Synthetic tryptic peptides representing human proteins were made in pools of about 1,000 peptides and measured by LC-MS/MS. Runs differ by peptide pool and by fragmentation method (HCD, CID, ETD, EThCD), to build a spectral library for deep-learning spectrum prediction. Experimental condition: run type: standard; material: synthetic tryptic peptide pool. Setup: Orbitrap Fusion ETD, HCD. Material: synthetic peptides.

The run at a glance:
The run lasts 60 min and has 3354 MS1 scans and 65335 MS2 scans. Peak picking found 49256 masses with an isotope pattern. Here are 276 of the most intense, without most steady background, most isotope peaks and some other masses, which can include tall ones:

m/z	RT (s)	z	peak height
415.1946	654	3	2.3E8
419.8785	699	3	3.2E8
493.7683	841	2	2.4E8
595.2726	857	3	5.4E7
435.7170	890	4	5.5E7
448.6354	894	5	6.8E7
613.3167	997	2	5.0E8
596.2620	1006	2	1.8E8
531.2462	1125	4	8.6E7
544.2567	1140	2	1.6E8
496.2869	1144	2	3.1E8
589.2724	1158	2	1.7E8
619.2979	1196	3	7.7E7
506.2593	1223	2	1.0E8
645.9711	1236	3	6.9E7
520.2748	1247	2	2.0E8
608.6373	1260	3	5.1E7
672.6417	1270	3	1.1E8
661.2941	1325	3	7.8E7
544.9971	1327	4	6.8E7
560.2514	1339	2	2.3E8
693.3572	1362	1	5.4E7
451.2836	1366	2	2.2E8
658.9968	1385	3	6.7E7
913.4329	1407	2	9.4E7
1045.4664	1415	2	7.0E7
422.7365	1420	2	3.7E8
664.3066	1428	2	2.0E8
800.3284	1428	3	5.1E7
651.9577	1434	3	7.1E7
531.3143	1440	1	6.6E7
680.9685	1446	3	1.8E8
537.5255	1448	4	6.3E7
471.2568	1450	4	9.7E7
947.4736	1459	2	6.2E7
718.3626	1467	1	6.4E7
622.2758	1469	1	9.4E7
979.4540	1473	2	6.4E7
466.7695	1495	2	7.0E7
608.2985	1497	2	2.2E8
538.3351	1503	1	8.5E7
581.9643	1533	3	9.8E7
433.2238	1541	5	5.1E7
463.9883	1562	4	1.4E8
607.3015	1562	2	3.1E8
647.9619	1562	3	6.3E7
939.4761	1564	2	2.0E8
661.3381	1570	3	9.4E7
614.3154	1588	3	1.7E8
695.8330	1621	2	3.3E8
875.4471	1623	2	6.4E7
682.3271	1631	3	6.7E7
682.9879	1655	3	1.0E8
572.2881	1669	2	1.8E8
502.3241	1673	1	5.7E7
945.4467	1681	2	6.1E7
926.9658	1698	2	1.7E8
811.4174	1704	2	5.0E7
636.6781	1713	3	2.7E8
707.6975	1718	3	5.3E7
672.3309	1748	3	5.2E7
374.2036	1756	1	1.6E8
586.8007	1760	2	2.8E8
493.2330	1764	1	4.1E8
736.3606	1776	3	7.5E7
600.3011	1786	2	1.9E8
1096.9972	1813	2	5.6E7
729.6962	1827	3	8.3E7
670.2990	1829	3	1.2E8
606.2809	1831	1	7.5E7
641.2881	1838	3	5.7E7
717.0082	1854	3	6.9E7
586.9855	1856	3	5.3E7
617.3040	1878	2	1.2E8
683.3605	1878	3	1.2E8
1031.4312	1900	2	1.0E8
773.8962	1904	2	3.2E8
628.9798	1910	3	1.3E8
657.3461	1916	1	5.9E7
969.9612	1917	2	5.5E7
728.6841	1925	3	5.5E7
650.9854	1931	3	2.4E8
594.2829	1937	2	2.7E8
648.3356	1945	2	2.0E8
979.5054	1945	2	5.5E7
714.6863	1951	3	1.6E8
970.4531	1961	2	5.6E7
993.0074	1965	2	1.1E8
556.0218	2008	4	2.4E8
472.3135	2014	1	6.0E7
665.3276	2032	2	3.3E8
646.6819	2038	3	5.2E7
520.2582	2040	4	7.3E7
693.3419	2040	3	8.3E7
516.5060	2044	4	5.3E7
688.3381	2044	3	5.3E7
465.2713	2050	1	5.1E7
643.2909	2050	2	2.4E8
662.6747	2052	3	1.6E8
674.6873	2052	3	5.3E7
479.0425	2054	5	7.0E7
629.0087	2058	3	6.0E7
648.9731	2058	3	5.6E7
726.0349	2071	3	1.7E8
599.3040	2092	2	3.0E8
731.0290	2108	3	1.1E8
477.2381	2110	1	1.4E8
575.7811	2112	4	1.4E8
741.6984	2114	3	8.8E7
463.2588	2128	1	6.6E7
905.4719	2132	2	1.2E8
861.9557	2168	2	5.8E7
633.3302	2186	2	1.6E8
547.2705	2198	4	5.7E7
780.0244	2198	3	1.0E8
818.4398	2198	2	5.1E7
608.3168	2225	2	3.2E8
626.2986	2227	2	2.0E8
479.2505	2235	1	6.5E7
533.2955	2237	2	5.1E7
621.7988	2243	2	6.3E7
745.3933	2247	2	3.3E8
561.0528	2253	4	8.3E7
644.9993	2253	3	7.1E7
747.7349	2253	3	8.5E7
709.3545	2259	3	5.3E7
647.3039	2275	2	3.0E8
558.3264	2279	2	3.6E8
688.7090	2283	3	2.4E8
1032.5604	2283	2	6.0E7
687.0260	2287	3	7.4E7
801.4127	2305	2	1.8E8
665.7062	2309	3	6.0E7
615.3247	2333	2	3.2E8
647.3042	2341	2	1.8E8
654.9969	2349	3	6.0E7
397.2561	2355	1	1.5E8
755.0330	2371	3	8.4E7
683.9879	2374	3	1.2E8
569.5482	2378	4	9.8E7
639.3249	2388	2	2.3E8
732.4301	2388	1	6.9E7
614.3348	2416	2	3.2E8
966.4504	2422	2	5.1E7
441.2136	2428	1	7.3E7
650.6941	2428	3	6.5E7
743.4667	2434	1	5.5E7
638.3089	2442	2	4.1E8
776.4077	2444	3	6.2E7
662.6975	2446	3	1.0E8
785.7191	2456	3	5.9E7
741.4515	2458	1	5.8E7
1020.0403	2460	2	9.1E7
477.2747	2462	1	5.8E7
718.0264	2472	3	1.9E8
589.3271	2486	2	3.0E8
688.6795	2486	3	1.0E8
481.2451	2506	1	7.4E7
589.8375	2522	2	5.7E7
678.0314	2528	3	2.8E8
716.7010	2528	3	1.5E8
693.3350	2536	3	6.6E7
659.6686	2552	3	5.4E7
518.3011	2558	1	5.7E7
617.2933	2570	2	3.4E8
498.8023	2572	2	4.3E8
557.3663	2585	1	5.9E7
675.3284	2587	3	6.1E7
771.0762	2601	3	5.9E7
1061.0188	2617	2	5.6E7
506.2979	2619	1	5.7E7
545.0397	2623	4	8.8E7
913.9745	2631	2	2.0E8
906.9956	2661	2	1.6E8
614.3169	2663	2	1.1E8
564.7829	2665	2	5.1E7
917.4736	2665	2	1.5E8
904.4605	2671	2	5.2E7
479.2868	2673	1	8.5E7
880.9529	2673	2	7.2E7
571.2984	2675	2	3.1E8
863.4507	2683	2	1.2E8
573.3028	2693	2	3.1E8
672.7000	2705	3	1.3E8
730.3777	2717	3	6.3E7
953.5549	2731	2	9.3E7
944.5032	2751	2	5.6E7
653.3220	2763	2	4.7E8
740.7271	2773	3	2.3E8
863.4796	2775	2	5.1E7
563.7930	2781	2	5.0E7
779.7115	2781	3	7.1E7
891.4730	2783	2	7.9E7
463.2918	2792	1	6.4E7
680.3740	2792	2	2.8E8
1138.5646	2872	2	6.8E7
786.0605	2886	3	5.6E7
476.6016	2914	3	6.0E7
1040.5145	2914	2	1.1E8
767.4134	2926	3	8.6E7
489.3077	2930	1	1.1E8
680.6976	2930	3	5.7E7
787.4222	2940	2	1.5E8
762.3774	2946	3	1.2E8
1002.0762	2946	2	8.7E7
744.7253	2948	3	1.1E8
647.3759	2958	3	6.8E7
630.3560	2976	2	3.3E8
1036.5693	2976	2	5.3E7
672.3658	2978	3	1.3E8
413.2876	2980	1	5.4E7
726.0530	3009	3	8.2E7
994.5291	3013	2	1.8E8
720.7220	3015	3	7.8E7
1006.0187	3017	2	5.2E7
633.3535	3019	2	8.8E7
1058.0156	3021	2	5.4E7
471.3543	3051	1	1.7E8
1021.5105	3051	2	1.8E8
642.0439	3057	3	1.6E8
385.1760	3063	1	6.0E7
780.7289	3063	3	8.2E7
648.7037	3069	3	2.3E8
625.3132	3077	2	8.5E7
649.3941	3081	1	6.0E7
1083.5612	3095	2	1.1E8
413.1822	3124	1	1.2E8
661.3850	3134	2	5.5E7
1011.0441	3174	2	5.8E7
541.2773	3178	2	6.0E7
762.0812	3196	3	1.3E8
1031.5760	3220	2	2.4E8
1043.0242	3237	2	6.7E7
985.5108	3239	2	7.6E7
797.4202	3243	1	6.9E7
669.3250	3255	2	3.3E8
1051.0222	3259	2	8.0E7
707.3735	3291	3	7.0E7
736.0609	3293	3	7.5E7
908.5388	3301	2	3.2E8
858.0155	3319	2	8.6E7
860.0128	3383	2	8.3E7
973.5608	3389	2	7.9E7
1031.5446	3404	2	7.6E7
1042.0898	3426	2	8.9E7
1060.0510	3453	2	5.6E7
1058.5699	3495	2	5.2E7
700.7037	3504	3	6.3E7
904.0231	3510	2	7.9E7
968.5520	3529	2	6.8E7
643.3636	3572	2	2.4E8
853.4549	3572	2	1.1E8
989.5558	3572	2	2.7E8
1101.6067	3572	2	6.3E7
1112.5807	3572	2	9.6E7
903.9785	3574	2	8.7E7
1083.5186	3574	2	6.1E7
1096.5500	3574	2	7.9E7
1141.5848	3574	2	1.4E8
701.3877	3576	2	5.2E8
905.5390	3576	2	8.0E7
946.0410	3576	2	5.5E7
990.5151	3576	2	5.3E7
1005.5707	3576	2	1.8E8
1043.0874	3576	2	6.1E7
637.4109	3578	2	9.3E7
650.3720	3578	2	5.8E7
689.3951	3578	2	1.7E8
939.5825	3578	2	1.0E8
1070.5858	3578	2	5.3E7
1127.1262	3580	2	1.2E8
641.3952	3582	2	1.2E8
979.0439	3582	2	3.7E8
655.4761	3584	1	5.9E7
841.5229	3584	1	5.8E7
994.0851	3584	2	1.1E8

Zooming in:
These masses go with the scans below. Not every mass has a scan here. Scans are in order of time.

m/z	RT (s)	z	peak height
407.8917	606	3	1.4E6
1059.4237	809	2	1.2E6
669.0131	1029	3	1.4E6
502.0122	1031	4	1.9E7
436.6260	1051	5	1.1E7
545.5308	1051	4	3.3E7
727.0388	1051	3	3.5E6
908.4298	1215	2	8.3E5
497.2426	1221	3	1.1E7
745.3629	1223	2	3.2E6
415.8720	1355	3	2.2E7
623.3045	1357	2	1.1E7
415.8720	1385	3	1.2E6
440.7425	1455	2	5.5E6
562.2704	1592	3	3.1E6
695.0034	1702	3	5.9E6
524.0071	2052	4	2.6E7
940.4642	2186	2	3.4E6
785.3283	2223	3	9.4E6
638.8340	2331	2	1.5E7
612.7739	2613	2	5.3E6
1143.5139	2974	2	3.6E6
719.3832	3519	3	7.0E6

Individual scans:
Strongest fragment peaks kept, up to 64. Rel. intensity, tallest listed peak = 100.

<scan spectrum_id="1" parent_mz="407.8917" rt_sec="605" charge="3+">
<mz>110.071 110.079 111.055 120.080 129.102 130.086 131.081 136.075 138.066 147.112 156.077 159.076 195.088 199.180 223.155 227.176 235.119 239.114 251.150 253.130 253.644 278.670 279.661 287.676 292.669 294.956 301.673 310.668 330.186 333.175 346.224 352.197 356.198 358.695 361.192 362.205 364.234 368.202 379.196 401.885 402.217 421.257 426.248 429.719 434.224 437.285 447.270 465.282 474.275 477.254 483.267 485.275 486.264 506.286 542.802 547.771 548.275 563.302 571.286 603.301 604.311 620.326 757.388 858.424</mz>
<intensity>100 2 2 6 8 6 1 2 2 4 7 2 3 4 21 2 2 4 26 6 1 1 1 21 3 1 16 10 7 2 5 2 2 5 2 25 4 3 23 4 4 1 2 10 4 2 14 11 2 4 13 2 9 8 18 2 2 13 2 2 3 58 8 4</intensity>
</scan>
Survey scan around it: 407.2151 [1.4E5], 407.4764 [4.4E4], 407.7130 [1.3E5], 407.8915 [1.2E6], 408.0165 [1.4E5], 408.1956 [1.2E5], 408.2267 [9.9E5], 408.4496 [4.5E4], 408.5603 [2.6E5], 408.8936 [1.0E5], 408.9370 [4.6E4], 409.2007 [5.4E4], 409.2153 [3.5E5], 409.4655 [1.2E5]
Interpretation: HLLTHGGPRPH [firm]
Peak assignments: Imm-H (110.071) | y1-H2O (138.066) | y1 (156.077) | int(HG) (195.088) | int(LL-CO) (199.180) | a2 (223.155) | int(LL) (227.176) | y2-H2O (235.119) | int(TH) (239.114) | b2 (251.150) | y2 (253.130) | y4²⁺ (253.644) | b5-H2O²⁺ (292.669) | b5²⁺ (301.673) | y6²⁺ (310.668) | b6²⁺ (330.186) | b3-H2O (346.224) | int(LTH) (352.197) | b7²⁺ (358.695) | y10³⁺ (362.205) | b3 (364.234) | int(GGPR) (368.202) | y7²⁺ (379.196) | parent-H2O³⁺ (401.885) | parent-NH3³⁺ (402.217) | y8²⁺ (429.719) | a4 (437.285) | b4-H2O (447.270) | b4 (465.282) | y9-H2O²⁺ (477.254) | b9²⁺ (485.275) | y9²⁺ (486.264) | y4 (506.286) | y10²⁺ (542.802) | y5 (563.302) | y6-NH3 (603.301) | y6 (620.326) | y7 (757.388) | y8 (858.424)

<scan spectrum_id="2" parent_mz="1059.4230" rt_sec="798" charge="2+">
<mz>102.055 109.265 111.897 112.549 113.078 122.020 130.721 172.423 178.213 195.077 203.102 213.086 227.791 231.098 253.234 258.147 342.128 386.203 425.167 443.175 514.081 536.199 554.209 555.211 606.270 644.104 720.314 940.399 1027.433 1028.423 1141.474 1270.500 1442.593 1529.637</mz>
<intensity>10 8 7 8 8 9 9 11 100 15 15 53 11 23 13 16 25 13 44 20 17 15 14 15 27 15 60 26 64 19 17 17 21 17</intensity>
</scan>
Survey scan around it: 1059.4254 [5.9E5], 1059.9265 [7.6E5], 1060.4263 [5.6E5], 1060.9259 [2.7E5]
Interpretation: ETETESGNENSGYNSDEQK [good]
Peak assignments: a1 (102.055) | a2 (203.102) | b2-H2O (213.086) | b2 (231.098) | y2-NH3 (258.147) | b3-H2O (342.128) | y3-H2O (386.203) | b4-H2O (443.175) | y5 (606.270) | y6 (720.314) | y8 (940.399) | y9 (1027.433) | y9 13C (1028.423) | y10 (1141.474) | y11 (1270.500)

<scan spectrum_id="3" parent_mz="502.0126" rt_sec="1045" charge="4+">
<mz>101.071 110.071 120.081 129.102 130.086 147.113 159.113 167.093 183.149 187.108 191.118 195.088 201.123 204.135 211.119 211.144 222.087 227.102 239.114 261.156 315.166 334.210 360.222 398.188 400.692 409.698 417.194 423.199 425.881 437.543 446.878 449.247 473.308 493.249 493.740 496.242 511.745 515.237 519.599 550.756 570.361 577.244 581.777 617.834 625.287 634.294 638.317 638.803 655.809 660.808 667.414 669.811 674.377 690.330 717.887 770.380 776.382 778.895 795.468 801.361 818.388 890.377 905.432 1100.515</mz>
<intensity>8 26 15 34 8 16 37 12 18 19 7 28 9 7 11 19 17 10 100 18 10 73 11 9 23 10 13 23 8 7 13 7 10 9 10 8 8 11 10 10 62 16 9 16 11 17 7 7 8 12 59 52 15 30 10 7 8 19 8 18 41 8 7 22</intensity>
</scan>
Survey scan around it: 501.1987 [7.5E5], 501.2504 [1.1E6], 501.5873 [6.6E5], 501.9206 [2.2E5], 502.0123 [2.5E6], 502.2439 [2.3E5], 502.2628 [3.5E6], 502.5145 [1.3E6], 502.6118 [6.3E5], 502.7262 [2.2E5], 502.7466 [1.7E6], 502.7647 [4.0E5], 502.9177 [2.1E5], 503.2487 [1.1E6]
Interpretation: THPLPHDSHTSGAPPLVNK [firm]
Peak assignments: Imm-H (110.071) | y1-H2O (129.102) | y1-NH3 (130.086) | y1 (147.113) | int(PL-CO) (183.149) | a2 (211.119) | int(PL) (211.144) | b2 (239.114) | y2 (261.156) | y6²⁺ (334.210) | y3 (360.222) | b12³⁺ (423.199) | b13³⁺ (446.878) | b4 (449.247) | y4 (473.308) | b9²⁺ (511.745) | y15³⁺ (519.599) | y5 (570.361) | b12-H2O²⁺ (625.287) | b12²⁺ (634.294) | b13-H2O²⁺ (660.808) | y6 (667.414) | b13²⁺ (669.811) | y15-NH3²⁺ (770.380) | y15²⁺ (778.895) | y8 (795.468)

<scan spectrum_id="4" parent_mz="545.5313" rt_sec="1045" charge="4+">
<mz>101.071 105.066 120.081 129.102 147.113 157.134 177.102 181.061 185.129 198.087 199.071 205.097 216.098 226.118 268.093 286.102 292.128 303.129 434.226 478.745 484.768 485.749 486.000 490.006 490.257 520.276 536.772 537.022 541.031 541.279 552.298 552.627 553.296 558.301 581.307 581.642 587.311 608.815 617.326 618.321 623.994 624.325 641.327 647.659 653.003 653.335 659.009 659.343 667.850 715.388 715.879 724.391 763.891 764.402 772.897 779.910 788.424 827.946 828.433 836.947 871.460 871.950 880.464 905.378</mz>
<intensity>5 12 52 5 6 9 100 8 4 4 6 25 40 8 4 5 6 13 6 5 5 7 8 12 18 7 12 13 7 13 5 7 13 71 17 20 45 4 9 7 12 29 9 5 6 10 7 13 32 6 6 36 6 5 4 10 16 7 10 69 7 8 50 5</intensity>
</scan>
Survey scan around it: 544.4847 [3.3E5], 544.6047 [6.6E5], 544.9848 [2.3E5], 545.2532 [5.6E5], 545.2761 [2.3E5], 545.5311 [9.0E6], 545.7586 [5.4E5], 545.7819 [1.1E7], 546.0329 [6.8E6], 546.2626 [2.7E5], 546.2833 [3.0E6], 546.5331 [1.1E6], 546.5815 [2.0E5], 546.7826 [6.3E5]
Interpretation: GFSQSPQLTQHQRIHTGEK [firm]
Peak assignments: Imm-Q (101.071) | Imm-F (120.081) | y1-H2O (129.102) | y1 (147.113) | a2 (177.102) | int(SQ-H2O) (198.087) | b2 (205.097) | int(SQ) (216.098) | int(PQ) (226.118) | b3 (292.128) | int(SQS) (303.129) | y4 (434.226) | y8²⁺ (484.768) | parent-H2O⁴⁺ (541.031) | parent-NH3⁴⁺ (541.279) | y9²⁺ (553.296) | y14³⁺ (558.301) | y15³⁺ (587.311) | y10-NH3²⁺ (608.815) | y10²⁺ (617.326) | y17³⁺ (659.009) | y11-NH3²⁺ (659.343) | y11²⁺ (667.850) | y12-H2O²⁺ (715.388) | y12-NH3²⁺ (715.879) | y12²⁺ (724.391) | y13-NH3²⁺ (779.910) | y13²⁺ (788.424) | y14-H2O²⁺ (827.946) | y14-NH3²⁺ (828.433) | y14²⁺ (836.947) | y15-H2O²⁺ (871.460) | y15-NH3²⁺ (871.950) | y15²⁺ (880.464)

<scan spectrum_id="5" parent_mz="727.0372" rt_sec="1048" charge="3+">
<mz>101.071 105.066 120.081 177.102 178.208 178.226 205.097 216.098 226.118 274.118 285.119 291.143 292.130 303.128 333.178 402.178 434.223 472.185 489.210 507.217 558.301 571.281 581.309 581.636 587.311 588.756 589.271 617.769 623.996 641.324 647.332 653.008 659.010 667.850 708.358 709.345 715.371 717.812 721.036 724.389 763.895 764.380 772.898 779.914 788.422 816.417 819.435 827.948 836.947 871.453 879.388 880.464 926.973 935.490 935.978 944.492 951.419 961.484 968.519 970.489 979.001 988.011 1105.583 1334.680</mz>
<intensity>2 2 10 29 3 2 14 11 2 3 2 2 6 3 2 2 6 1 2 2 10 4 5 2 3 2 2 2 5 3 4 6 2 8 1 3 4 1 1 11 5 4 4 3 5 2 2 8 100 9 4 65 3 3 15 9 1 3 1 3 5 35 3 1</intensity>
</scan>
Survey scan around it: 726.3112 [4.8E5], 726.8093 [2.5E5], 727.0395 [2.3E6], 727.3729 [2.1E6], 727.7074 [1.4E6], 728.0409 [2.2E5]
The same neutral mass as scan 4, in a different charge state and at about the same time. Shared peaks include that scan's b3, y4, y11²⁺, y12²⁺, y13²⁺, y14²⁺, y15²⁺ and y17³⁺.
Interpretation: GFSQSPQLTQHQRIHTGEK [firm]
Peak assignments: Imm-Q (101.071) | Imm-F (120.081) | a2 (177.102) | b2 (205.097) | int(SQ) (216.098) | int(PQ) (226.118) | b3-H2O (274.118) | int(SQS-H2O) (285.119) | b3 (292.130) | int(SQS) (303.128) | y3 (333.178) | b4-H2O (402.178) | y4 (434.223) | b5-H2O (489.210) | b5 (507.217) | y5 (571.281) | y17³⁺ (659.010) | y11²⁺ (667.850) | parent-H2O³⁺ (721.036) | y12²⁺ (724.389) | y13-NH3²⁺ (779.914) | y13²⁺ (788.422) | y14-H2O²⁺ (827.948) | y14²⁺ (836.947) | y15-H2O²⁺ (871.453) | y15²⁺ (880.464) | y16-H2O²⁺ (935.490) | y16-NH3²⁺ (935.978) | y16²⁺ (944.492) | y8 (968.519) | y17-H2O²⁺ (979.001) | y17²⁺ (988.011) | y9 (1105.583) | y11 (1334.680)

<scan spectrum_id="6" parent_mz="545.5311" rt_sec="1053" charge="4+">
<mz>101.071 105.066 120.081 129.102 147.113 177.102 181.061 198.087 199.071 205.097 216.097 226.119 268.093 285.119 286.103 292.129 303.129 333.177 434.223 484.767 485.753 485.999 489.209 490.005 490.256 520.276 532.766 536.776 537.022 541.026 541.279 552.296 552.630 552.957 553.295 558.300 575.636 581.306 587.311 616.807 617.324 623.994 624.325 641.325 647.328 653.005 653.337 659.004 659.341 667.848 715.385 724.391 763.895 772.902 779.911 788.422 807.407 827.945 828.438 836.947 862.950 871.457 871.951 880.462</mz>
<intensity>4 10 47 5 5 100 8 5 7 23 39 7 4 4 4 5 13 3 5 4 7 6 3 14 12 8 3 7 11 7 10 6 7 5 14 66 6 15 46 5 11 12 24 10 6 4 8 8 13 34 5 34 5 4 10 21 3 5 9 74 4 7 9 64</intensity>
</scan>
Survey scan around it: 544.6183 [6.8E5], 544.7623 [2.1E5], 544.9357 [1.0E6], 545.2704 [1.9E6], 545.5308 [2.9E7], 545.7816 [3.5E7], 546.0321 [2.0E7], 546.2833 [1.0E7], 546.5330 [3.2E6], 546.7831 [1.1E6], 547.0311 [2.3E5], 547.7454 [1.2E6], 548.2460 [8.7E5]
Same precursor as scan 4 and at about the same time. The peaks in common include scan 4's y11²⁺, y12²⁺, y13²⁺, y14²⁺, y14³⁺, y15²⁺, y15³⁺ and y17³⁺.
Interpretation: GFSQSPQLTQHQRIHTGEK [firm]
Peak assignments: Imm-Q (101.071) | Imm-F (120.081) | y1-H2O (129.102) | y1 (147.113) | a2 (177.102) | int(SQ-H2O) (198.087) | b2 (205.097) | int(SQ) (216.097) | int(PQ) (226.119) | int(SQS-H2O) (285.119) | b3 (292.129) | int(SQS) (303.129) | y3 (333.177) | y4 (434.223) | y8²⁺ (484.767) | b5-H2O (489.209) | parent-H2O⁴⁺ (541.026) | parent-NH3⁴⁺ (541.279) | y9²⁺ (553.295) | y14³⁺ (558.300) | y15³⁺ (587.311) | y10²⁺ (617.324) | y17³⁺ (659.004) | y11-NH3²⁺ (659.341) | y11²⁺ (667.848) | y12-H2O²⁺ (715.385) | y12²⁺ (724.391) | y13-NH3²⁺ (779.911) | y13²⁺ (788.422) | y14-H2O²⁺ (827.945) | y14-NH3²⁺ (828.438) | y14²⁺ (836.947) | y15-H2O²⁺ (871.457) | y15-NH3²⁺ (871.951) | y15²⁺ (880.462)

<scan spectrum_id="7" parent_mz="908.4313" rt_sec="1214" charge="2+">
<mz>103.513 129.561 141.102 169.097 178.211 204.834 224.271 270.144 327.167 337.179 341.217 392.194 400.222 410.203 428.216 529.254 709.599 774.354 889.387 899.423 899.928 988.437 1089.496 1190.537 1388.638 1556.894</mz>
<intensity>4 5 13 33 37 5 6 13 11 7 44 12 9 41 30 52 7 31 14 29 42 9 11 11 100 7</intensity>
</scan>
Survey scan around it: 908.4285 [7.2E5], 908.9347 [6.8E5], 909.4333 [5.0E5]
Interpretation: PATGTPTTTVDSSAPPC[+57.0215]R [firm]
Peak assignments: a2 (141.102) | b2 (169.097) | b3 (270.144) | b4 (327.167) | a5 (400.222) | b5-H2O (410.203) | b5 (428.216) | y4 (529.254) | y7 (774.354) | y8 (889.387) | parent-H2O²⁺ (899.423) | parent-NH3²⁺ (899.928) | y9 (988.437) | y10 (1089.496) | y11 (1190.537) | y13 (1388.638)

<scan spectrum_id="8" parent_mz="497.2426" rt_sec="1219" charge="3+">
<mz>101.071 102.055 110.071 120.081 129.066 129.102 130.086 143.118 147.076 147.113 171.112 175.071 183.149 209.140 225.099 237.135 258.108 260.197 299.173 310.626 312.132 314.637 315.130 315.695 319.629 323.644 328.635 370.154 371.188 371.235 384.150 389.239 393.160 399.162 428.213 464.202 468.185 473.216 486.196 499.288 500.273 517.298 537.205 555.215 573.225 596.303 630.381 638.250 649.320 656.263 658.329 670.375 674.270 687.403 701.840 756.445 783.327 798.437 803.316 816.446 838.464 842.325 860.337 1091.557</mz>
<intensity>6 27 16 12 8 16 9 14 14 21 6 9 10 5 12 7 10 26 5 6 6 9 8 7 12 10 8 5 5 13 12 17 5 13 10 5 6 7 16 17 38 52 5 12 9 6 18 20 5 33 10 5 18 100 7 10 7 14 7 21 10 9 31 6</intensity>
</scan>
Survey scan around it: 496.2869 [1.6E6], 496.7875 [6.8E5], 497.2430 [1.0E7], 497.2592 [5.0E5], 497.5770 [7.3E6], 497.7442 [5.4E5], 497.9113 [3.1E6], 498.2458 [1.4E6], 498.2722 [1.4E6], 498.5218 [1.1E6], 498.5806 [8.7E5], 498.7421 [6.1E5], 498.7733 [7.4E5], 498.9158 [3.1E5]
Interpretation: SSSHSSTEGLQELK [firm]
Peak assignments: Imm-Q (101.071) | Imm-E (102.055) | Imm-H (110.071) | y1-H2O (129.102) | y1-NH3 (130.086) | int(GL-CO) (143.118) | a2 (147.076) | y1 (147.113) | int(GL) (171.112) | b2 (175.071) | int(SH) (225.099) | int(QE) (258.108) | y2 (260.197) | int(GLQ) (299.173) | int(SSH) (312.132) | y5²⁺ (315.695) | b7-H2O²⁺ (328.635) | int(LQE) (371.188) | y3-H2O (371.235) | y3 (389.239) | b8-H2O²⁺ (393.160) | b4 (399.162) | int(EGLQ) (428.213) | b5-H2O (468.185) | b5 (486.196) | y4-H2O (499.288) | y4-NH3 (500.273) | y4 (517.298) | b6-H2O (555.215) | b6 (573.225) | y5 (630.381) | y12-H2O²⁺ (649.320) | b7-H2O (656.263) | y12²⁺ (658.329) | y6-NH3 (670.375) | b7 (674.270) | y6 (687.403) | y13²⁺ (701.840) | y7-H2O (798.437) | b8 (803.316) | y7 (816.446) | b9-H2O (842.325) | b9 (860.337) | y10 (1091.557)

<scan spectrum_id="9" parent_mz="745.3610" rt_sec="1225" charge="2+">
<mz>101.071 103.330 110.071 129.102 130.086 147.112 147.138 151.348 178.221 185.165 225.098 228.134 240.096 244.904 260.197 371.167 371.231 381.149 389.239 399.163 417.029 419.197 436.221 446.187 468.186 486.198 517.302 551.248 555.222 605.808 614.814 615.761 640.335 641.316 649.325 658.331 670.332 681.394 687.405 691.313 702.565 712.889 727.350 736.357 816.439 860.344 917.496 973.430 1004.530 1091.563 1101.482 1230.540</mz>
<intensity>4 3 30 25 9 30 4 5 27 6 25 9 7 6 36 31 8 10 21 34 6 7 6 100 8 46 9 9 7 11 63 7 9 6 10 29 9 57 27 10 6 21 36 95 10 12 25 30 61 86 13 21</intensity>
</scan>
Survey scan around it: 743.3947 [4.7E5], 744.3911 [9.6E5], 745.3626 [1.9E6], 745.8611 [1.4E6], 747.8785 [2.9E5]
The same neutral mass as scan 8, at another charge and at about the same time. Shared peaks include that scan's y1, y2, y3, y4, y6, y7, y10 and y12²⁺.
Interpretation: SSSHSSTEGLQELK [firm]
Peak assignments: Imm-Q (101.071) | Imm-H (110.071) | y1-H2O (129.102) | y1-NH3 (130.086) | y1 (147.112) | int(SH) (225.098) | y2 (260.197) | a4 (371.167) | y3-H2O (371.231) | b4-H2O (381.149) | y3 (389.239) | b4 (399.163) | b5-H2O (468.186) | b5 (486.198) | y4 (517.302) | b11²⁺ (551.248) | b6-H2O (555.222) | y11-H2O²⁺ (605.808) | y11²⁺ (614.814) | b12²⁺ (615.761) | y12-H2O²⁺ (649.325) | y12²⁺ (658.331) | y6 (687.405) | parent-H2O²⁺ (736.357) | y7 (816.439) | b9 (860.344) | y8 (917.496) | b10 (973.430) | y9 (1004.530) | y10 (1091.563) | b11 (1101.482) | b12 (1230.540)

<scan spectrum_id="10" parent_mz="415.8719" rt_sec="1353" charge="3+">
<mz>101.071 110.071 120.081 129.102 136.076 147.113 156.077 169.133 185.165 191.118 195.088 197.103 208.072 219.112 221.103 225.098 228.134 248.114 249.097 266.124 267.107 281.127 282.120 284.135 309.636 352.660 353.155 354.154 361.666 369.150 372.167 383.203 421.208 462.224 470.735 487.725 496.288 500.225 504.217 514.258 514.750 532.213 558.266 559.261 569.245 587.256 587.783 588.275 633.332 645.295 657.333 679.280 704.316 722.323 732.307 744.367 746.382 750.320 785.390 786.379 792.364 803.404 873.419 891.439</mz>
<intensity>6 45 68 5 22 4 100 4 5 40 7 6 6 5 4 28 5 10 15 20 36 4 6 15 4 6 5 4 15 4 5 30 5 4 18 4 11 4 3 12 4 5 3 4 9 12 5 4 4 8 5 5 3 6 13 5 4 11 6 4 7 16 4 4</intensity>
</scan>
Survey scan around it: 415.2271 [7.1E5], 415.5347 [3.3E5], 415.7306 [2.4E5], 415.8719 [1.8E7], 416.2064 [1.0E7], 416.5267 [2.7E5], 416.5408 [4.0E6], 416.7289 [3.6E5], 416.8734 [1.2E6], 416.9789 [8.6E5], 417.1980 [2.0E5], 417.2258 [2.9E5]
Interpretation: AFSHGSYLVQH [firm]
Peak assignments: Imm-Q (101.071) | Imm-H (110.071) | Imm-F (120.081) | Imm-Y (136.076) | y1 (156.077) | a2 (191.118) | int(HG) (195.088) | int(SH-CO) (197.103) | b2 (219.112) | int(SH) (225.098) | int(VQ) (228.134) | y2-H2O (266.124) | y2-NH3 (267.107) | int(SHG) (282.120) | y2 (284.135) | int(FSH-H2O) (354.154) | int(SHGS) (369.150) | int(FSH) (372.167) | y3 (383.203) | int(GSYL) (421.208) | y8-NH3²⁺ (462.224) | y8²⁺ (470.735) | y4 (496.288) | b5 (500.225) | a6 (559.261) | b6-H2O (569.245) | b6 (587.256) | y10²⁺ (587.783) | y10²⁺ 13C (588.275) | a7 (722.323) | b7-H2O (732.307) | y6 (746.382) | b7 (750.320) | y7-H2O (785.390) | y7-NH3 (786.379) | y7 (803.404)

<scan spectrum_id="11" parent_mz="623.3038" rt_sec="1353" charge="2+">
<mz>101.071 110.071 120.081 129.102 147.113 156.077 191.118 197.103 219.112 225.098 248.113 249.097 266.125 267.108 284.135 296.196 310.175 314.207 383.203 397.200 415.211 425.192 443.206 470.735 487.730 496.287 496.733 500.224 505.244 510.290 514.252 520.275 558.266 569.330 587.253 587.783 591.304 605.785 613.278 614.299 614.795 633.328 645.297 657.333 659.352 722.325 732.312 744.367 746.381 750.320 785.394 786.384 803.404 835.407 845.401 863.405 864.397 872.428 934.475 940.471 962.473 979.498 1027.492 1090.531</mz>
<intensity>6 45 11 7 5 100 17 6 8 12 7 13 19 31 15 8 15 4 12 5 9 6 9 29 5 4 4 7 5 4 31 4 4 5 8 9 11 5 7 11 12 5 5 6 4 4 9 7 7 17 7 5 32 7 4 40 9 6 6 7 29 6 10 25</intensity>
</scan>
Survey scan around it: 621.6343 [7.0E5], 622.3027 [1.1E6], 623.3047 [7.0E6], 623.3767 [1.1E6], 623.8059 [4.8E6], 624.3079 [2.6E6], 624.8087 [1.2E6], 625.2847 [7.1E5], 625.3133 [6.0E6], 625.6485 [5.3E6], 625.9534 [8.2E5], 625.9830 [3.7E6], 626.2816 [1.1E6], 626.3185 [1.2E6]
The same neutral mass as scan 10, at another charge and at about the same time. Shared peaks include that scan's y1, y2, y3, y4, y6, y7, y8²⁺ and y10²⁺.
Interpretation: AFSHGSYLVQH [firm]
Peak assignments: Imm-Q (101.071) | Imm-H (110.071) | Imm-F (120.081) | y1 (156.077) | a2 (191.118) | int(SH-CO) (197.103) | b2 (219.112) | int(SH) (225.098) | y2-H2O (266.125) | y2-NH3 (267.108) | y2 (284.135) | y3 (383.203) | a4 (415.211) | b4-H2O (425.192) | b4 (443.206) | y8²⁺ (470.735) | y4 (496.287) | b5 (500.224) | y9-H2O²⁺ (505.244) | y9²⁺ (514.252) | b6 (587.253) | y10²⁺ (587.783) | parent-H2O²⁺ (614.299) | parent-NH3²⁺ (614.795) | y5 (659.352) | a7 (722.325) | b7-H2O (732.312) | y6 (746.381) | b7 (750.320) | y7-H2O (785.394) | y7-NH3 (786.384) | y7 (803.404) | a8 (835.407) | b8-H2O (845.401) | b8 (863.405) | b8 13C (864.397) | a9 (934.475) | y8 (940.471) | b9 (962.473) | y9 (1027.492) | b10 (1090.531)

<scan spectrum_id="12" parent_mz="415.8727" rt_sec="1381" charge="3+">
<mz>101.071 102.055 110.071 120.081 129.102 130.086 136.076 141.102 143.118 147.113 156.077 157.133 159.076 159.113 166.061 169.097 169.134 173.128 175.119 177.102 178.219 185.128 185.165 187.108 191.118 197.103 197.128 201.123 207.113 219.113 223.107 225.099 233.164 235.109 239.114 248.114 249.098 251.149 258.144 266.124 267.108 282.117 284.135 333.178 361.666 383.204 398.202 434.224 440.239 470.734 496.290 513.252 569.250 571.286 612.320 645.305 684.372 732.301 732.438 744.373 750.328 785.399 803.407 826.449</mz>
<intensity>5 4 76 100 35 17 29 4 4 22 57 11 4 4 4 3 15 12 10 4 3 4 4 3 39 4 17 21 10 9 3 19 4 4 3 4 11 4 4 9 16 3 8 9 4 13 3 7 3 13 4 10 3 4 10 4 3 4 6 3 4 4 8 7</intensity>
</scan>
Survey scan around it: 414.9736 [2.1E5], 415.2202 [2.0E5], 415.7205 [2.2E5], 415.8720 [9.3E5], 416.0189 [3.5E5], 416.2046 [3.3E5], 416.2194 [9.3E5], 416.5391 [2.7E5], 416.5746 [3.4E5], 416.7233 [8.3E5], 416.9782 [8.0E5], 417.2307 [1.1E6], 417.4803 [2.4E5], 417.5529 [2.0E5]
The same precursor as scan 10 and at about the same time. The peaks in common include scan 10's b2, b7, y1, y2, y3, y4, y7 and y8²⁺.
Interpretation: AFSHGSYLVQH [firm]
Peak assignments: Imm-Q (101.071) | Imm-H (110.071) | Imm-F (120.081) | Imm-Y (136.076) | y1 (156.077) | a2 (191.118) | int(SH-CO) (197.103) | int(FS-CO) (207.113) | b2 (219.113) | int(SH) (225.099) | int(FS) (235.109) | y2-H2O (266.124) | y2-NH3 (267.108) | int(SHG) (282.117) | y2 (284.135) | y3 (383.204) | y8²⁺ (470.734) | y4 (496.290) | b6-H2O (569.250) | b7-H2O (732.301) | b7 (750.328) | y7-H2O (785.399) | y7 (803.407)

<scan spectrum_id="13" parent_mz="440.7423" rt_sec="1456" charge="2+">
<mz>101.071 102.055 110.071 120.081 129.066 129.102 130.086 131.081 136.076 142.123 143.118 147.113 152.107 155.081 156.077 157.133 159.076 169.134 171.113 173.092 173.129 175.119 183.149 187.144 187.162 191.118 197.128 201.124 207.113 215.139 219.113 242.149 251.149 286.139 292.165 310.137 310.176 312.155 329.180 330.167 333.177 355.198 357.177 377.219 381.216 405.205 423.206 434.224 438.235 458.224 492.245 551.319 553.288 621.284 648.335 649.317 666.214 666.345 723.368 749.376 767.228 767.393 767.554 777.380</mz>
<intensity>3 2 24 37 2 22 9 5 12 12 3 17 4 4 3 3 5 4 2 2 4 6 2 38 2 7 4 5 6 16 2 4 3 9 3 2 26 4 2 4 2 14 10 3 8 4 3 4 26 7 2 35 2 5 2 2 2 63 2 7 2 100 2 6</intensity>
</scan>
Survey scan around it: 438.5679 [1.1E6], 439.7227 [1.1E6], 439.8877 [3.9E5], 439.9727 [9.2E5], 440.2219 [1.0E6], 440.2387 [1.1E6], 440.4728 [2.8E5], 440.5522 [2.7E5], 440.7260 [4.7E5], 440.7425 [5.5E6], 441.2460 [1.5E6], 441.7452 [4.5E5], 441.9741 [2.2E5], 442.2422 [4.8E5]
Interpretation: ITDLGAYK [firm]
Peak assignments: int(GA-CO) (101.071) | int(GA) (129.066) | y1-H2O (129.102) | y1-NH3 (130.086) | Imm-Y (136.076) | int(LG-CO) (143.118) | y1 (147.113) | int(LG) (171.113) | a2 (187.144) | b2-H2O (197.128) | b2 (215.139) | int(LGA) (242.149) | int(DLG) (286.139) | y2-H2O (292.165) | y2 (310.176) | b3-H2O (312.155) | b3 (330.167) | int(DLGA) (357.177) | y3 (381.216) | y4 (438.235) | y5 (551.319) | y6-H2O (648.335) | y6-NH3 (649.317) | y6 (666.345) | y7-H2O (749.376) | y7 (767.393)

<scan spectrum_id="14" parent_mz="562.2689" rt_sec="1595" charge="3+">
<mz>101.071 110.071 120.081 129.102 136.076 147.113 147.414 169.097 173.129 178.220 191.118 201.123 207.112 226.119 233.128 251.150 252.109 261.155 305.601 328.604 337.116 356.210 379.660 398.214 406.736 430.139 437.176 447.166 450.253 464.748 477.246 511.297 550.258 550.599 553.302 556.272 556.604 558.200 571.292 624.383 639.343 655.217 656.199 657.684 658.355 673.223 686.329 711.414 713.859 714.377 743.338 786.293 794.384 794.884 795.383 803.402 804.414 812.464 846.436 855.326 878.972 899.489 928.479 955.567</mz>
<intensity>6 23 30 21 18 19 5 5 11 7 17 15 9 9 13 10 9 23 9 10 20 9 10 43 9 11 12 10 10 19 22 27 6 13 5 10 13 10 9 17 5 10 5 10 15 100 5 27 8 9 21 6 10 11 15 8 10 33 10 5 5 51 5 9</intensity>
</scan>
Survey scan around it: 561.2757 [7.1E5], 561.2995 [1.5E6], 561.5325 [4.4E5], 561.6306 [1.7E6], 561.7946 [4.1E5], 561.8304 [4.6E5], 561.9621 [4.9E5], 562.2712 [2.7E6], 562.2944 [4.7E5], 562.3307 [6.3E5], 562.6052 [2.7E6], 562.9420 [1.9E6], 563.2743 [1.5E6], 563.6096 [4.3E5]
Interpretation: PDGC[+57.0215]QDISTSLIHNK [firm]
Peak assignments: Imm-Q (101.071) | Imm-H (110.071) | y1-H2O (129.102) | y1 (147.113) | int(IS-CO) (173.129) | int(IS) (201.123) | int(IH) (251.150) | int(HN) (252.109) | y2 (261.155) | y6²⁺ (356.210) | y3 (398.214) | y7²⁺ (406.736) | b4 (430.139) | y8²⁺ (450.253) | y4 (511.297) | parent-H2O³⁺ (556.272) | parent-NH3³⁺ (556.604) | b5 (558.200) | y5 (624.383) | b6-H2O (655.217) | b6-NH3 (656.199) | b6 (673.223) | y6 (711.414) | b7 (786.293) | y14²⁺ (794.384) | y14²⁺ 13C (794.884) | y14²⁺ 13C2 (795.383) | y7 (812.464) | b8-H2O (855.326) | y8 (899.489)

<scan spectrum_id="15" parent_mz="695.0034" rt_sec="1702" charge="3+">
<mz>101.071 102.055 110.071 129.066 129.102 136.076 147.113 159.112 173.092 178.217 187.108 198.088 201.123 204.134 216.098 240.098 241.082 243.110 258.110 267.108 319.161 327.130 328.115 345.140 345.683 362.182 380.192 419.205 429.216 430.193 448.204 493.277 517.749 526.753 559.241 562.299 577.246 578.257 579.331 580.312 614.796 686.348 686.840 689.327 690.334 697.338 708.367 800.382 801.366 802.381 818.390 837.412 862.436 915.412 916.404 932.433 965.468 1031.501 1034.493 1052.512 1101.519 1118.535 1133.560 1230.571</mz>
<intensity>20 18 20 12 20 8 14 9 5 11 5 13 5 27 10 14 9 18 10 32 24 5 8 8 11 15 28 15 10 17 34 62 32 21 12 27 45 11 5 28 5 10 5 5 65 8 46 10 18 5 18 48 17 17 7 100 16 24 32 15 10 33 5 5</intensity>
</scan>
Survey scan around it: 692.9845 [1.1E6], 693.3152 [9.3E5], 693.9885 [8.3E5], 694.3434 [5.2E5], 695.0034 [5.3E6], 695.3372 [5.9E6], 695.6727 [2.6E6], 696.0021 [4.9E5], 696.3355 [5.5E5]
Interpretation: HELLSQEQSVNQLEEDGK [firm]
Peak assignments: Imm-Q (101.071) | Imm-E (102.055) | Imm-H (110.071) | y1-H2O (129.102) | y1 (147.113) | y2-NH3 (187.108) | int(SQ-H2O) (198.088) | int(LS) (201.123) | y2 (204.134) | int(SQ) (216.098) | int(QE-H2O) (240.098) | int(NQ) (243.110) | int(QE) (258.110) | b2 (267.108) | y3 (319.161) | int(SQE-H2O) (327.130) | int(SQE) (345.140) | b3-H2O (362.182) | b3 (380.192) | b7²⁺ (419.205) | int(QSVN) (429.216) | y4-H2O (430.193) | y4 (448.204) | b4 (493.277) | b9-H2O²⁺ (517.749) | b9²⁺ (526.753) | y5-H2O (559.241) | b5-H2O (562.299) | y5 (577.246) | y5 13C (578.257) | b5 (580.312) | y11-H2O²⁺ (614.796) | parent-NH3³⁺ (689.327) | y6 (690.334) | b12²⁺ (697.338) | b6 (708.367) | y7-H2O (800.382) | y7-NH3 (801.366) | y7-NH3 13C (802.381) | y7 (818.390) | b7 (837.412) | y8-NH3 (915.412) | y8-NH3 13C (916.404) | y8 (932.433) | b8 (965.468) | y9 (1031.501) | b9-H2O (1034.493) | y10 (1118.535) | b10-H2O (1133.560)

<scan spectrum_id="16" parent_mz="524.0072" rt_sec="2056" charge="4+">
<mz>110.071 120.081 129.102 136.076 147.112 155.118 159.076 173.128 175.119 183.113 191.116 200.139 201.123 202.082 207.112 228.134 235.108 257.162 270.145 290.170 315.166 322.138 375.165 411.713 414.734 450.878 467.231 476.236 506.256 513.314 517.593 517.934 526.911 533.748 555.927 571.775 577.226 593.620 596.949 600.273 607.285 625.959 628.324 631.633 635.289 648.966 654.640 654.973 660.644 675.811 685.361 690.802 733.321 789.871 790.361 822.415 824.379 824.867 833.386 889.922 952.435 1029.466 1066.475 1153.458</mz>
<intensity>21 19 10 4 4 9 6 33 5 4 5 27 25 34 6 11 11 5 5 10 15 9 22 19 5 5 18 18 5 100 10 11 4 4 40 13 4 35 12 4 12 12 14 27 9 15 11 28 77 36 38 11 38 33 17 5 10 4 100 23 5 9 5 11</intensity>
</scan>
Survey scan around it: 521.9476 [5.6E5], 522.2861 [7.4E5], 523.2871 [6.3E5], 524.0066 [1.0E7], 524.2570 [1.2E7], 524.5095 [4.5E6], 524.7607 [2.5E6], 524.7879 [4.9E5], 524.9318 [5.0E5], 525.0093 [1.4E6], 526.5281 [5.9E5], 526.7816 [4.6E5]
Interpretation: no reliable match

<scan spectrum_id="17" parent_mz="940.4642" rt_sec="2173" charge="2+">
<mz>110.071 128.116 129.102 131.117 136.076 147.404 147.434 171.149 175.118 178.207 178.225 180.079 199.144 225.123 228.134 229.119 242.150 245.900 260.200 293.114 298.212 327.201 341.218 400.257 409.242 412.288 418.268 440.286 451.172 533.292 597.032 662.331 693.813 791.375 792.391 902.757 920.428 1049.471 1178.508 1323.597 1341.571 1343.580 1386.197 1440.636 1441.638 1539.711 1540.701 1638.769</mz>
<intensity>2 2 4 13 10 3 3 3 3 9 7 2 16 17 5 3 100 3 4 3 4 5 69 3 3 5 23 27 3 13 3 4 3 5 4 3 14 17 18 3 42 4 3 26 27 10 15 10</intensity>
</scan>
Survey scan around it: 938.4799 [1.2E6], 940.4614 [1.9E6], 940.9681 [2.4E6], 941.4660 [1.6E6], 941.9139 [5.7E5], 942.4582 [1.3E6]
Interpretation: LQVVVYEEEEEDGTLK [firm]
Peak assignments: y1-H2O (129.102) | Imm-Y (136.076) | int(VV-CO) (171.149) | int(VV) (199.144) | b2-NH3 (225.123) | int(QV) (228.134) | b2 (242.150) | y2 (260.200) | int(YE) (293.114) | int(VVV) (298.212) | int(QVV) (327.201) | b3 (341.218) | y4-H2O (400.257) | a4 (412.288) | y4 (418.268) | b4 (440.286) | y5 (533.292) | y6 (662.331) | y7 (791.375) | y7 13C (792.391) | y8 (920.428) | y9 (1049.471) | y10 (1178.508) | y11 (1341.571) | y12 (1440.636) | y12 13C (1441.638) | y13 (1539.711) | y13 13C (1540.701) | y14 (1638.769)

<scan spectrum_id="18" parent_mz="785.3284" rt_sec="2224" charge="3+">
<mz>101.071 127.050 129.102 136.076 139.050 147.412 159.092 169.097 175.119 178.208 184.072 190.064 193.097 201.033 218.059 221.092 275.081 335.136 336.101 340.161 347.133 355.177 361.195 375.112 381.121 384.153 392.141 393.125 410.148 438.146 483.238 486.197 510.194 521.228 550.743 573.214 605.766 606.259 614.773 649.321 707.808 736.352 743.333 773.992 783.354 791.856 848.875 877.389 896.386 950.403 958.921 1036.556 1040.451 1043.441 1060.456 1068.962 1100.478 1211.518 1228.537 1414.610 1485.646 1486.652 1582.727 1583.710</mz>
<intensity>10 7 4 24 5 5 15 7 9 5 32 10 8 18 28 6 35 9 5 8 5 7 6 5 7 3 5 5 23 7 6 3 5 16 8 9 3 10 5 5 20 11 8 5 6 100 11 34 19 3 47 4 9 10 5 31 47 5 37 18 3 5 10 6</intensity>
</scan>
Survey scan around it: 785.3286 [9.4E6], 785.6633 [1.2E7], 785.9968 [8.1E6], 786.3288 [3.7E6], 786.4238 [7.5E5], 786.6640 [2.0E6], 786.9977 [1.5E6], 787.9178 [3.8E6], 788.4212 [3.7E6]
Interpretation: GC[+57.0215]GYYGNPAWQGFC[+57.0215]SKC[+57.0215]WR [firm]
Peak assignments: Imm-Q (101.071) | Imm-Y (136.076) | Imm-W (159.092) | int(PA) (169.097) | y1 (175.119) | a2 (190.064) | int(GY-CO) (193.097) | b2 (218.059) | int(GY) (221.092) | b3 (275.081) | int(YGN) (335.136) | int(GNPA) (340.161) | int(PAW) (355.177) | y2 (361.195) | int(C[+57.0215]GY) (381.121) | int(GYY) (384.153) | a4 (410.148) | b4 (438.146) | int(PAWQ) (483.238) | y3 (521.228) | y8²⁺ (550.743) | y9-H2O²⁺ (605.766) | y9-NH3²⁺ (606.259) | y9²⁺ (614.773) | y4 (649.321) | y10²⁺ (707.808) | y5 (736.352) | y11²⁺ (743.333) | y12²⁺ (791.856) | y13²⁺ (848.875) | y14²⁺ (877.389) | y6 (896.386) | y15-NH3²⁺ (950.403) | y15²⁺ (958.921) | y16²⁺ (1040.451) | y7 (1043.441) | y17-NH3²⁺ (1060.456) | y17²⁺ (1068.962) | y8 (1100.478) | y9-NH3 (1211.518) | y9 (1228.537) | y10 (1414.610) | y11 (1485.646) | y11 13C (1486.652)

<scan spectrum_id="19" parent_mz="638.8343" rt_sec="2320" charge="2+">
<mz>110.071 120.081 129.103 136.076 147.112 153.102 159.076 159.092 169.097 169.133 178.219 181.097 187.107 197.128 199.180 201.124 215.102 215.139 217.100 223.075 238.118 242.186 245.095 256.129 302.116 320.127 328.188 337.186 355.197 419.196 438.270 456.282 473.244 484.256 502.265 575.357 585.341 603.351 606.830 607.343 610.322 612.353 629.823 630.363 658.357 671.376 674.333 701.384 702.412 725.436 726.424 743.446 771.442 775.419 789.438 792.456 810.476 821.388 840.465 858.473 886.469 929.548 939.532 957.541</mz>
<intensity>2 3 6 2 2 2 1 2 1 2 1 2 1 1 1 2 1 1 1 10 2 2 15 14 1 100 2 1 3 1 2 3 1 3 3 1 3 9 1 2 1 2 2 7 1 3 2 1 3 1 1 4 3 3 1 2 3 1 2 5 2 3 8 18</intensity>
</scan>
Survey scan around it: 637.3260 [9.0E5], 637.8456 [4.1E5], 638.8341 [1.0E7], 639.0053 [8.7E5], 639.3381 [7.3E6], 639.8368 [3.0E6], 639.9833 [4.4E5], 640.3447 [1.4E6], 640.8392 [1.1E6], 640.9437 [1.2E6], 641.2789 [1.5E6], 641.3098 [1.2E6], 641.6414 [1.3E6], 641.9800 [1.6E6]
Interpretation: VDLKFPASVPM[+15.9949]G [firm]
Peak assignments: Imm-F (120.081) | y2-CH4SO (159.076) | int(PA) (169.097) | int(VP-CO) (169.133) | a2 (187.107) | int(VP) (197.128) | b2 (215.102) | int(PM[+15.9949]-CO) (217.100) | y2 (223.075) | int(LK) (242.186) | int(PM[+15.9949]) (245.095) | y3-CH4SO (256.129) | y3-H2O (302.116) | y3 (320.127) | b3 (328.188) | y4-CH4SO (355.197) | y4 (419.196) | b4-H2O (438.270) | b4 (456.282) | a5 (575.357) | b5-H2O (585.341) | b5 (603.351) | parent-CH4SO²⁺ (606.830) | y7-CH4SO (610.322) | a7 (743.446) | b7 (771.442) | y8 (821.388) | b8-H2O (840.465) | b8 (858.473) | a9 (929.548) | b9-H2O (939.532) | b9 (957.541)

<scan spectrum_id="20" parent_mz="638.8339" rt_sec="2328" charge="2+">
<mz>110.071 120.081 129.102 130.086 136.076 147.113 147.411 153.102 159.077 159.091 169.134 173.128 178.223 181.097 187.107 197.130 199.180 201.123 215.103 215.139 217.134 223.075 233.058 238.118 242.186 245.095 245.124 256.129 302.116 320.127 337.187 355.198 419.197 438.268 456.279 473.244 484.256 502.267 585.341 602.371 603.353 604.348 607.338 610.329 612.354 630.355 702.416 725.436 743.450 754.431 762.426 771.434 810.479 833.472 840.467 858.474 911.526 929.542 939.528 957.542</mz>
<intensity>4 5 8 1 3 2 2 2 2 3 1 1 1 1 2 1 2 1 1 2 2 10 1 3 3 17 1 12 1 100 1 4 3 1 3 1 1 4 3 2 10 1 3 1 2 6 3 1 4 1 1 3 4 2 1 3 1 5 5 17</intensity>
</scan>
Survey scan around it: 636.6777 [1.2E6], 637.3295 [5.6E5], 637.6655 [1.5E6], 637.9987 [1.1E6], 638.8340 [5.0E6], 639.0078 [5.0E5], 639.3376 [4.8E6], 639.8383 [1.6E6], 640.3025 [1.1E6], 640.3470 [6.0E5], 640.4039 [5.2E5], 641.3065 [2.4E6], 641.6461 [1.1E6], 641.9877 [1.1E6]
Same precursor as scan 19 and at about the same time. The peaks in common include scan 19's b4, b5, b7, b8, b9, y2, y3 and y4.
Interpretation: VDLKFPASVPM[+15.9949]G [firm]
Peak assignments: Imm-F (120.081) | y2-CH4SO (159.077) | int(VP-CO) (169.134) | a2 (187.107) | int(VP) (197.130) | b2 (215.103) | int(FP-CO) (217.134) | y2 (223.075) | int(LK) (242.186) | int(PM[+15.9949]) (245.095) | int(FP) (245.124) | y3-CH4SO (256.129) | y3-H2O (302.116) | y3 (320.127) | y4-CH4SO (355.198) | y4 (419.197) | b4-H2O (438.268) | b4 (456.279) | b5-H2O (585.341) | b5 (603.353) | b5 13C (604.348) | y7-CH4SO (610.329) | a7 (743.450) | b7 (771.434) | b8-H2O (840.467) | b8 (858.474) | a9 (929.542) | b9-H2O (939.528) | b9 (957.542)

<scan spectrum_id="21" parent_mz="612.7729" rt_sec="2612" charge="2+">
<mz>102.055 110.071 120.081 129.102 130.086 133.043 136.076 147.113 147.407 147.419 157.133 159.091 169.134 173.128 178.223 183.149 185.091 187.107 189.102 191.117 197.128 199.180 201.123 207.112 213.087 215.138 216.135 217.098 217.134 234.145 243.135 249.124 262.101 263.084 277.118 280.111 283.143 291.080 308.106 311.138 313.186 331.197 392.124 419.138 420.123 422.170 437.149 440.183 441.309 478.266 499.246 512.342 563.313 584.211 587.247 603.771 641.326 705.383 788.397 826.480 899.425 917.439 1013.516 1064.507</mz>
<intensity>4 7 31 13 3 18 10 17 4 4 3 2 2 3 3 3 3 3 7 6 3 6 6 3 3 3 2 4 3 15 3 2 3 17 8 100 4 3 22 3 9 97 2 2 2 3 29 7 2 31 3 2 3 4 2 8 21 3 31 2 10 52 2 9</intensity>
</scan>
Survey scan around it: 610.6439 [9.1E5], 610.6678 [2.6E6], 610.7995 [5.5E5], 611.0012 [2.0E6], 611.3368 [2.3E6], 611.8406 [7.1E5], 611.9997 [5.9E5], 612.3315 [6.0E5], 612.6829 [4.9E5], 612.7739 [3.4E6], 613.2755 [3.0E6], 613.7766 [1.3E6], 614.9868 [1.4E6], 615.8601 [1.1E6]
Interpretation: C[+57.0215]FEFYFPSK [firm]
Peak assignments: Imm-E (102.055) | Imm-F (120.081) | y1-H2O (129.102) | y1-NH3 (130.086) | a1 (133.043) | Imm-Y (136.076) | y1 (147.113) | int(PS) (185.091) | y2-H2O (216.135) | y2 (234.145) | int(FE-CO) (249.124) | int(FE) (277.118) | a2 (280.111) | int(FY-CO) (283.143) | b2 (308.106) | int(FY) (311.138) | y3-H2O (313.186) | y3 (331.197) | b3-H2O (419.138) | int(EFY-H2O) (422.170) | b3 (437.149) | int(EFY) (440.183) | y4 (478.266) | b4 (584.211) | int(FEFY) (587.247) | parent-H2O²⁺ (603.771) | y5 (641.326) | y6 (788.397) | y7-H2O (899.425) | y7 (917.439) | y8 (1064.507)

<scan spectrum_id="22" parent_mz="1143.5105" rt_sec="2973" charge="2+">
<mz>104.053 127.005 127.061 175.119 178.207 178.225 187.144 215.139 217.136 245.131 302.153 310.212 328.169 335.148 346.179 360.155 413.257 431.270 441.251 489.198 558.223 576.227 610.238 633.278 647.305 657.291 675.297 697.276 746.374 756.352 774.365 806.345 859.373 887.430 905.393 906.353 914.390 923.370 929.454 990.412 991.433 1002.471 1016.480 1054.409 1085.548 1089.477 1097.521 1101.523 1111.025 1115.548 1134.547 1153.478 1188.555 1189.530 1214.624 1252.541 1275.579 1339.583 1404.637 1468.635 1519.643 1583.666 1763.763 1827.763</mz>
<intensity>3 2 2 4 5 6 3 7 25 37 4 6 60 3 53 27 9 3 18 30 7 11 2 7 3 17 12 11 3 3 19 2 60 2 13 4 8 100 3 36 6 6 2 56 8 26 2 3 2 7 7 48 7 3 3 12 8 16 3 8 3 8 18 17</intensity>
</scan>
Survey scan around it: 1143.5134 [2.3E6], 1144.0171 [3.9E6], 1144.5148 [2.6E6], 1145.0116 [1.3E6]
Interpretation: MLTLPFDESVVMPESQM[+15.9949]C[+57.0215]R [good]
Peak assignments: Imm-M (104.053) | y1 (175.119) | int(LT-CO) (187.144) | int(LT) (215.139) | a2 (217.136) | b2 (245.131) | b3-H2O (328.169) | y2 (335.148) | b3 (346.179) | int(PFD) (360.155) | b4-H2O (441.251) | int(PFDE) (489.198) | int(PFDES) (576.227) | y4 (610.238) | y5-CH4SO (633.278) | int(PFDESV) (675.297) | y5 (697.276) | y7-CH4SO (859.373) | y7-NH3 (906.353) | y15²⁺ (914.390) | y7 (923.370) | b8-H2O (929.454) | y8-CH4SO (990.412) | b9-H2O (1016.480) | y8 (1054.409) | y9-CH4SO (1089.477) | b10-H2O (1115.548) | y9 (1153.478) | y10-CH4SO (1188.555) | b11-H2O (1214.624) | y10 (1252.541) | y11-CH4SO (1275.579) | y11 (1339.583) | y12-CH4SO (1404.637) | y12 (1468.635) | y13-CH4SO (1519.643) | y13 (1583.666) | y15-CH4SO (1763.763) | y15 (1827.763)

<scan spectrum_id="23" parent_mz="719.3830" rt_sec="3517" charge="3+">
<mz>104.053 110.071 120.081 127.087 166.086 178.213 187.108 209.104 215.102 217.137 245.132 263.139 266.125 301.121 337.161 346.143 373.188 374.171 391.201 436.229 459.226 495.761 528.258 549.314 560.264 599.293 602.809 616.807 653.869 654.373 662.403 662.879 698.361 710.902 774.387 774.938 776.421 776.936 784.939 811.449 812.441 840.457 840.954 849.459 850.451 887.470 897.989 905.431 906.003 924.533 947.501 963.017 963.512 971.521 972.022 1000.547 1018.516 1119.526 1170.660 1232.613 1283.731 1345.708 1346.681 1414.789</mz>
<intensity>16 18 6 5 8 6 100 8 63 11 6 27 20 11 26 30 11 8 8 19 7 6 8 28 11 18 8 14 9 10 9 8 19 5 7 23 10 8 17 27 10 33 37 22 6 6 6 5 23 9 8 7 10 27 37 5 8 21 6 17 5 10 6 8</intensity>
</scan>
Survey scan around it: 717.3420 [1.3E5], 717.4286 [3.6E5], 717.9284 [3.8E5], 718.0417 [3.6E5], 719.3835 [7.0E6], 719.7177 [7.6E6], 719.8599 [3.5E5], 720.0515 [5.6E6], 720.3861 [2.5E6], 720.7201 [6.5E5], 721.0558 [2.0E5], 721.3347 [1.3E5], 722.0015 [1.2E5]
Interpretation: DVMLENFRNLLLVAHQPF [firm]
Peak assignments: Imm-M (104.053) | Imm-H (110.071) | Imm-F (120.081) | y1 (166.086) | a2 (187.108) | int(AH) (209.104) | b2 (215.102) | y2-H2O (245.132) | y2 (263.139) | int(HQ) (266.125) | int(AHQ) (337.161) | b3 (346.143) | y3-H2O (373.188) | y3-NH3 (374.171) | y3 (391.201) | int(VAHQ) (436.229) | b4 (459.226) | y4 (528.258) | b9²⁺ (560.264) | y5 (599.293) | b10²⁺ (616.807) | y6 (698.361) | y13-NH3²⁺ (776.421) | y13-NH3²⁺ 13C (776.936) | y13²⁺ (784.939) | y7 (811.449) | y7 13C (812.441) | y14-H2O²⁺ (840.457) | y14-NH3²⁺ (840.954) | y14²⁺ (849.459) | y15²⁺ (906.003) | y8 (924.533) | b16²⁺ (947.501) | y16-NH3²⁺ (963.017) | y16-NH3²⁺ 13C (963.512) | y16²⁺ (971.521) | y16²⁺ 13C (972.022) | b9 (1119.526) | b10 (1232.613)

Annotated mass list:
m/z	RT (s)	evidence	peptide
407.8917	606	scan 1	HLLTHGGPRPH
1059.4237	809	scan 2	ETETESGNENSGYNSDEQK
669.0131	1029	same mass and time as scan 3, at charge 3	THPLPHDSHTSGAPPLVNK
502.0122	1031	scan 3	THPLPHDSHTSGAPPLVNK
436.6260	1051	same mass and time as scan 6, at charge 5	GFSQSPQLTQHQRIHTGEK
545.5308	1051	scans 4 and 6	GFSQSPQLTQHQRIHTGEK
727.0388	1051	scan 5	GFSQSPQLTQHQRIHTGEK
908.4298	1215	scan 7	PATGTPTTTVDSSAPPC[+57.0215]R
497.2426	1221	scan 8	SSSHSSTEGLQELK
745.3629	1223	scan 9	SSSHSSTEGLQELK
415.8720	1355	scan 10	AFSHGSYLVQH
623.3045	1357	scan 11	AFSHGSYLVQH
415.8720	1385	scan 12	AFSHGSYLVQH
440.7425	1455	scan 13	ITDLGAYK
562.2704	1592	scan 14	PDGC[+57.0215]QDISTSLIHNK
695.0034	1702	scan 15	HELLSQEQSVNQLEEDGK
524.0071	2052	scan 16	not assigned
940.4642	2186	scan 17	LQVVVYEEEEEDGTLK
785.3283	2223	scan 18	GC[+57.0215]GYYGNPAWQGFC[+57.0215]SKC[+57.0215]WR
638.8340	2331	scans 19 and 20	VDLKFPASVPM[+15.9949]G
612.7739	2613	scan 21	C[+57.0215]FEFYFPSK
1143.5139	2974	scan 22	MLTLPFDESVVMPESQM[+15.9949]C[+57.0215]R
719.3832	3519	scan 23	DVMLENFRNLLLVAHQPF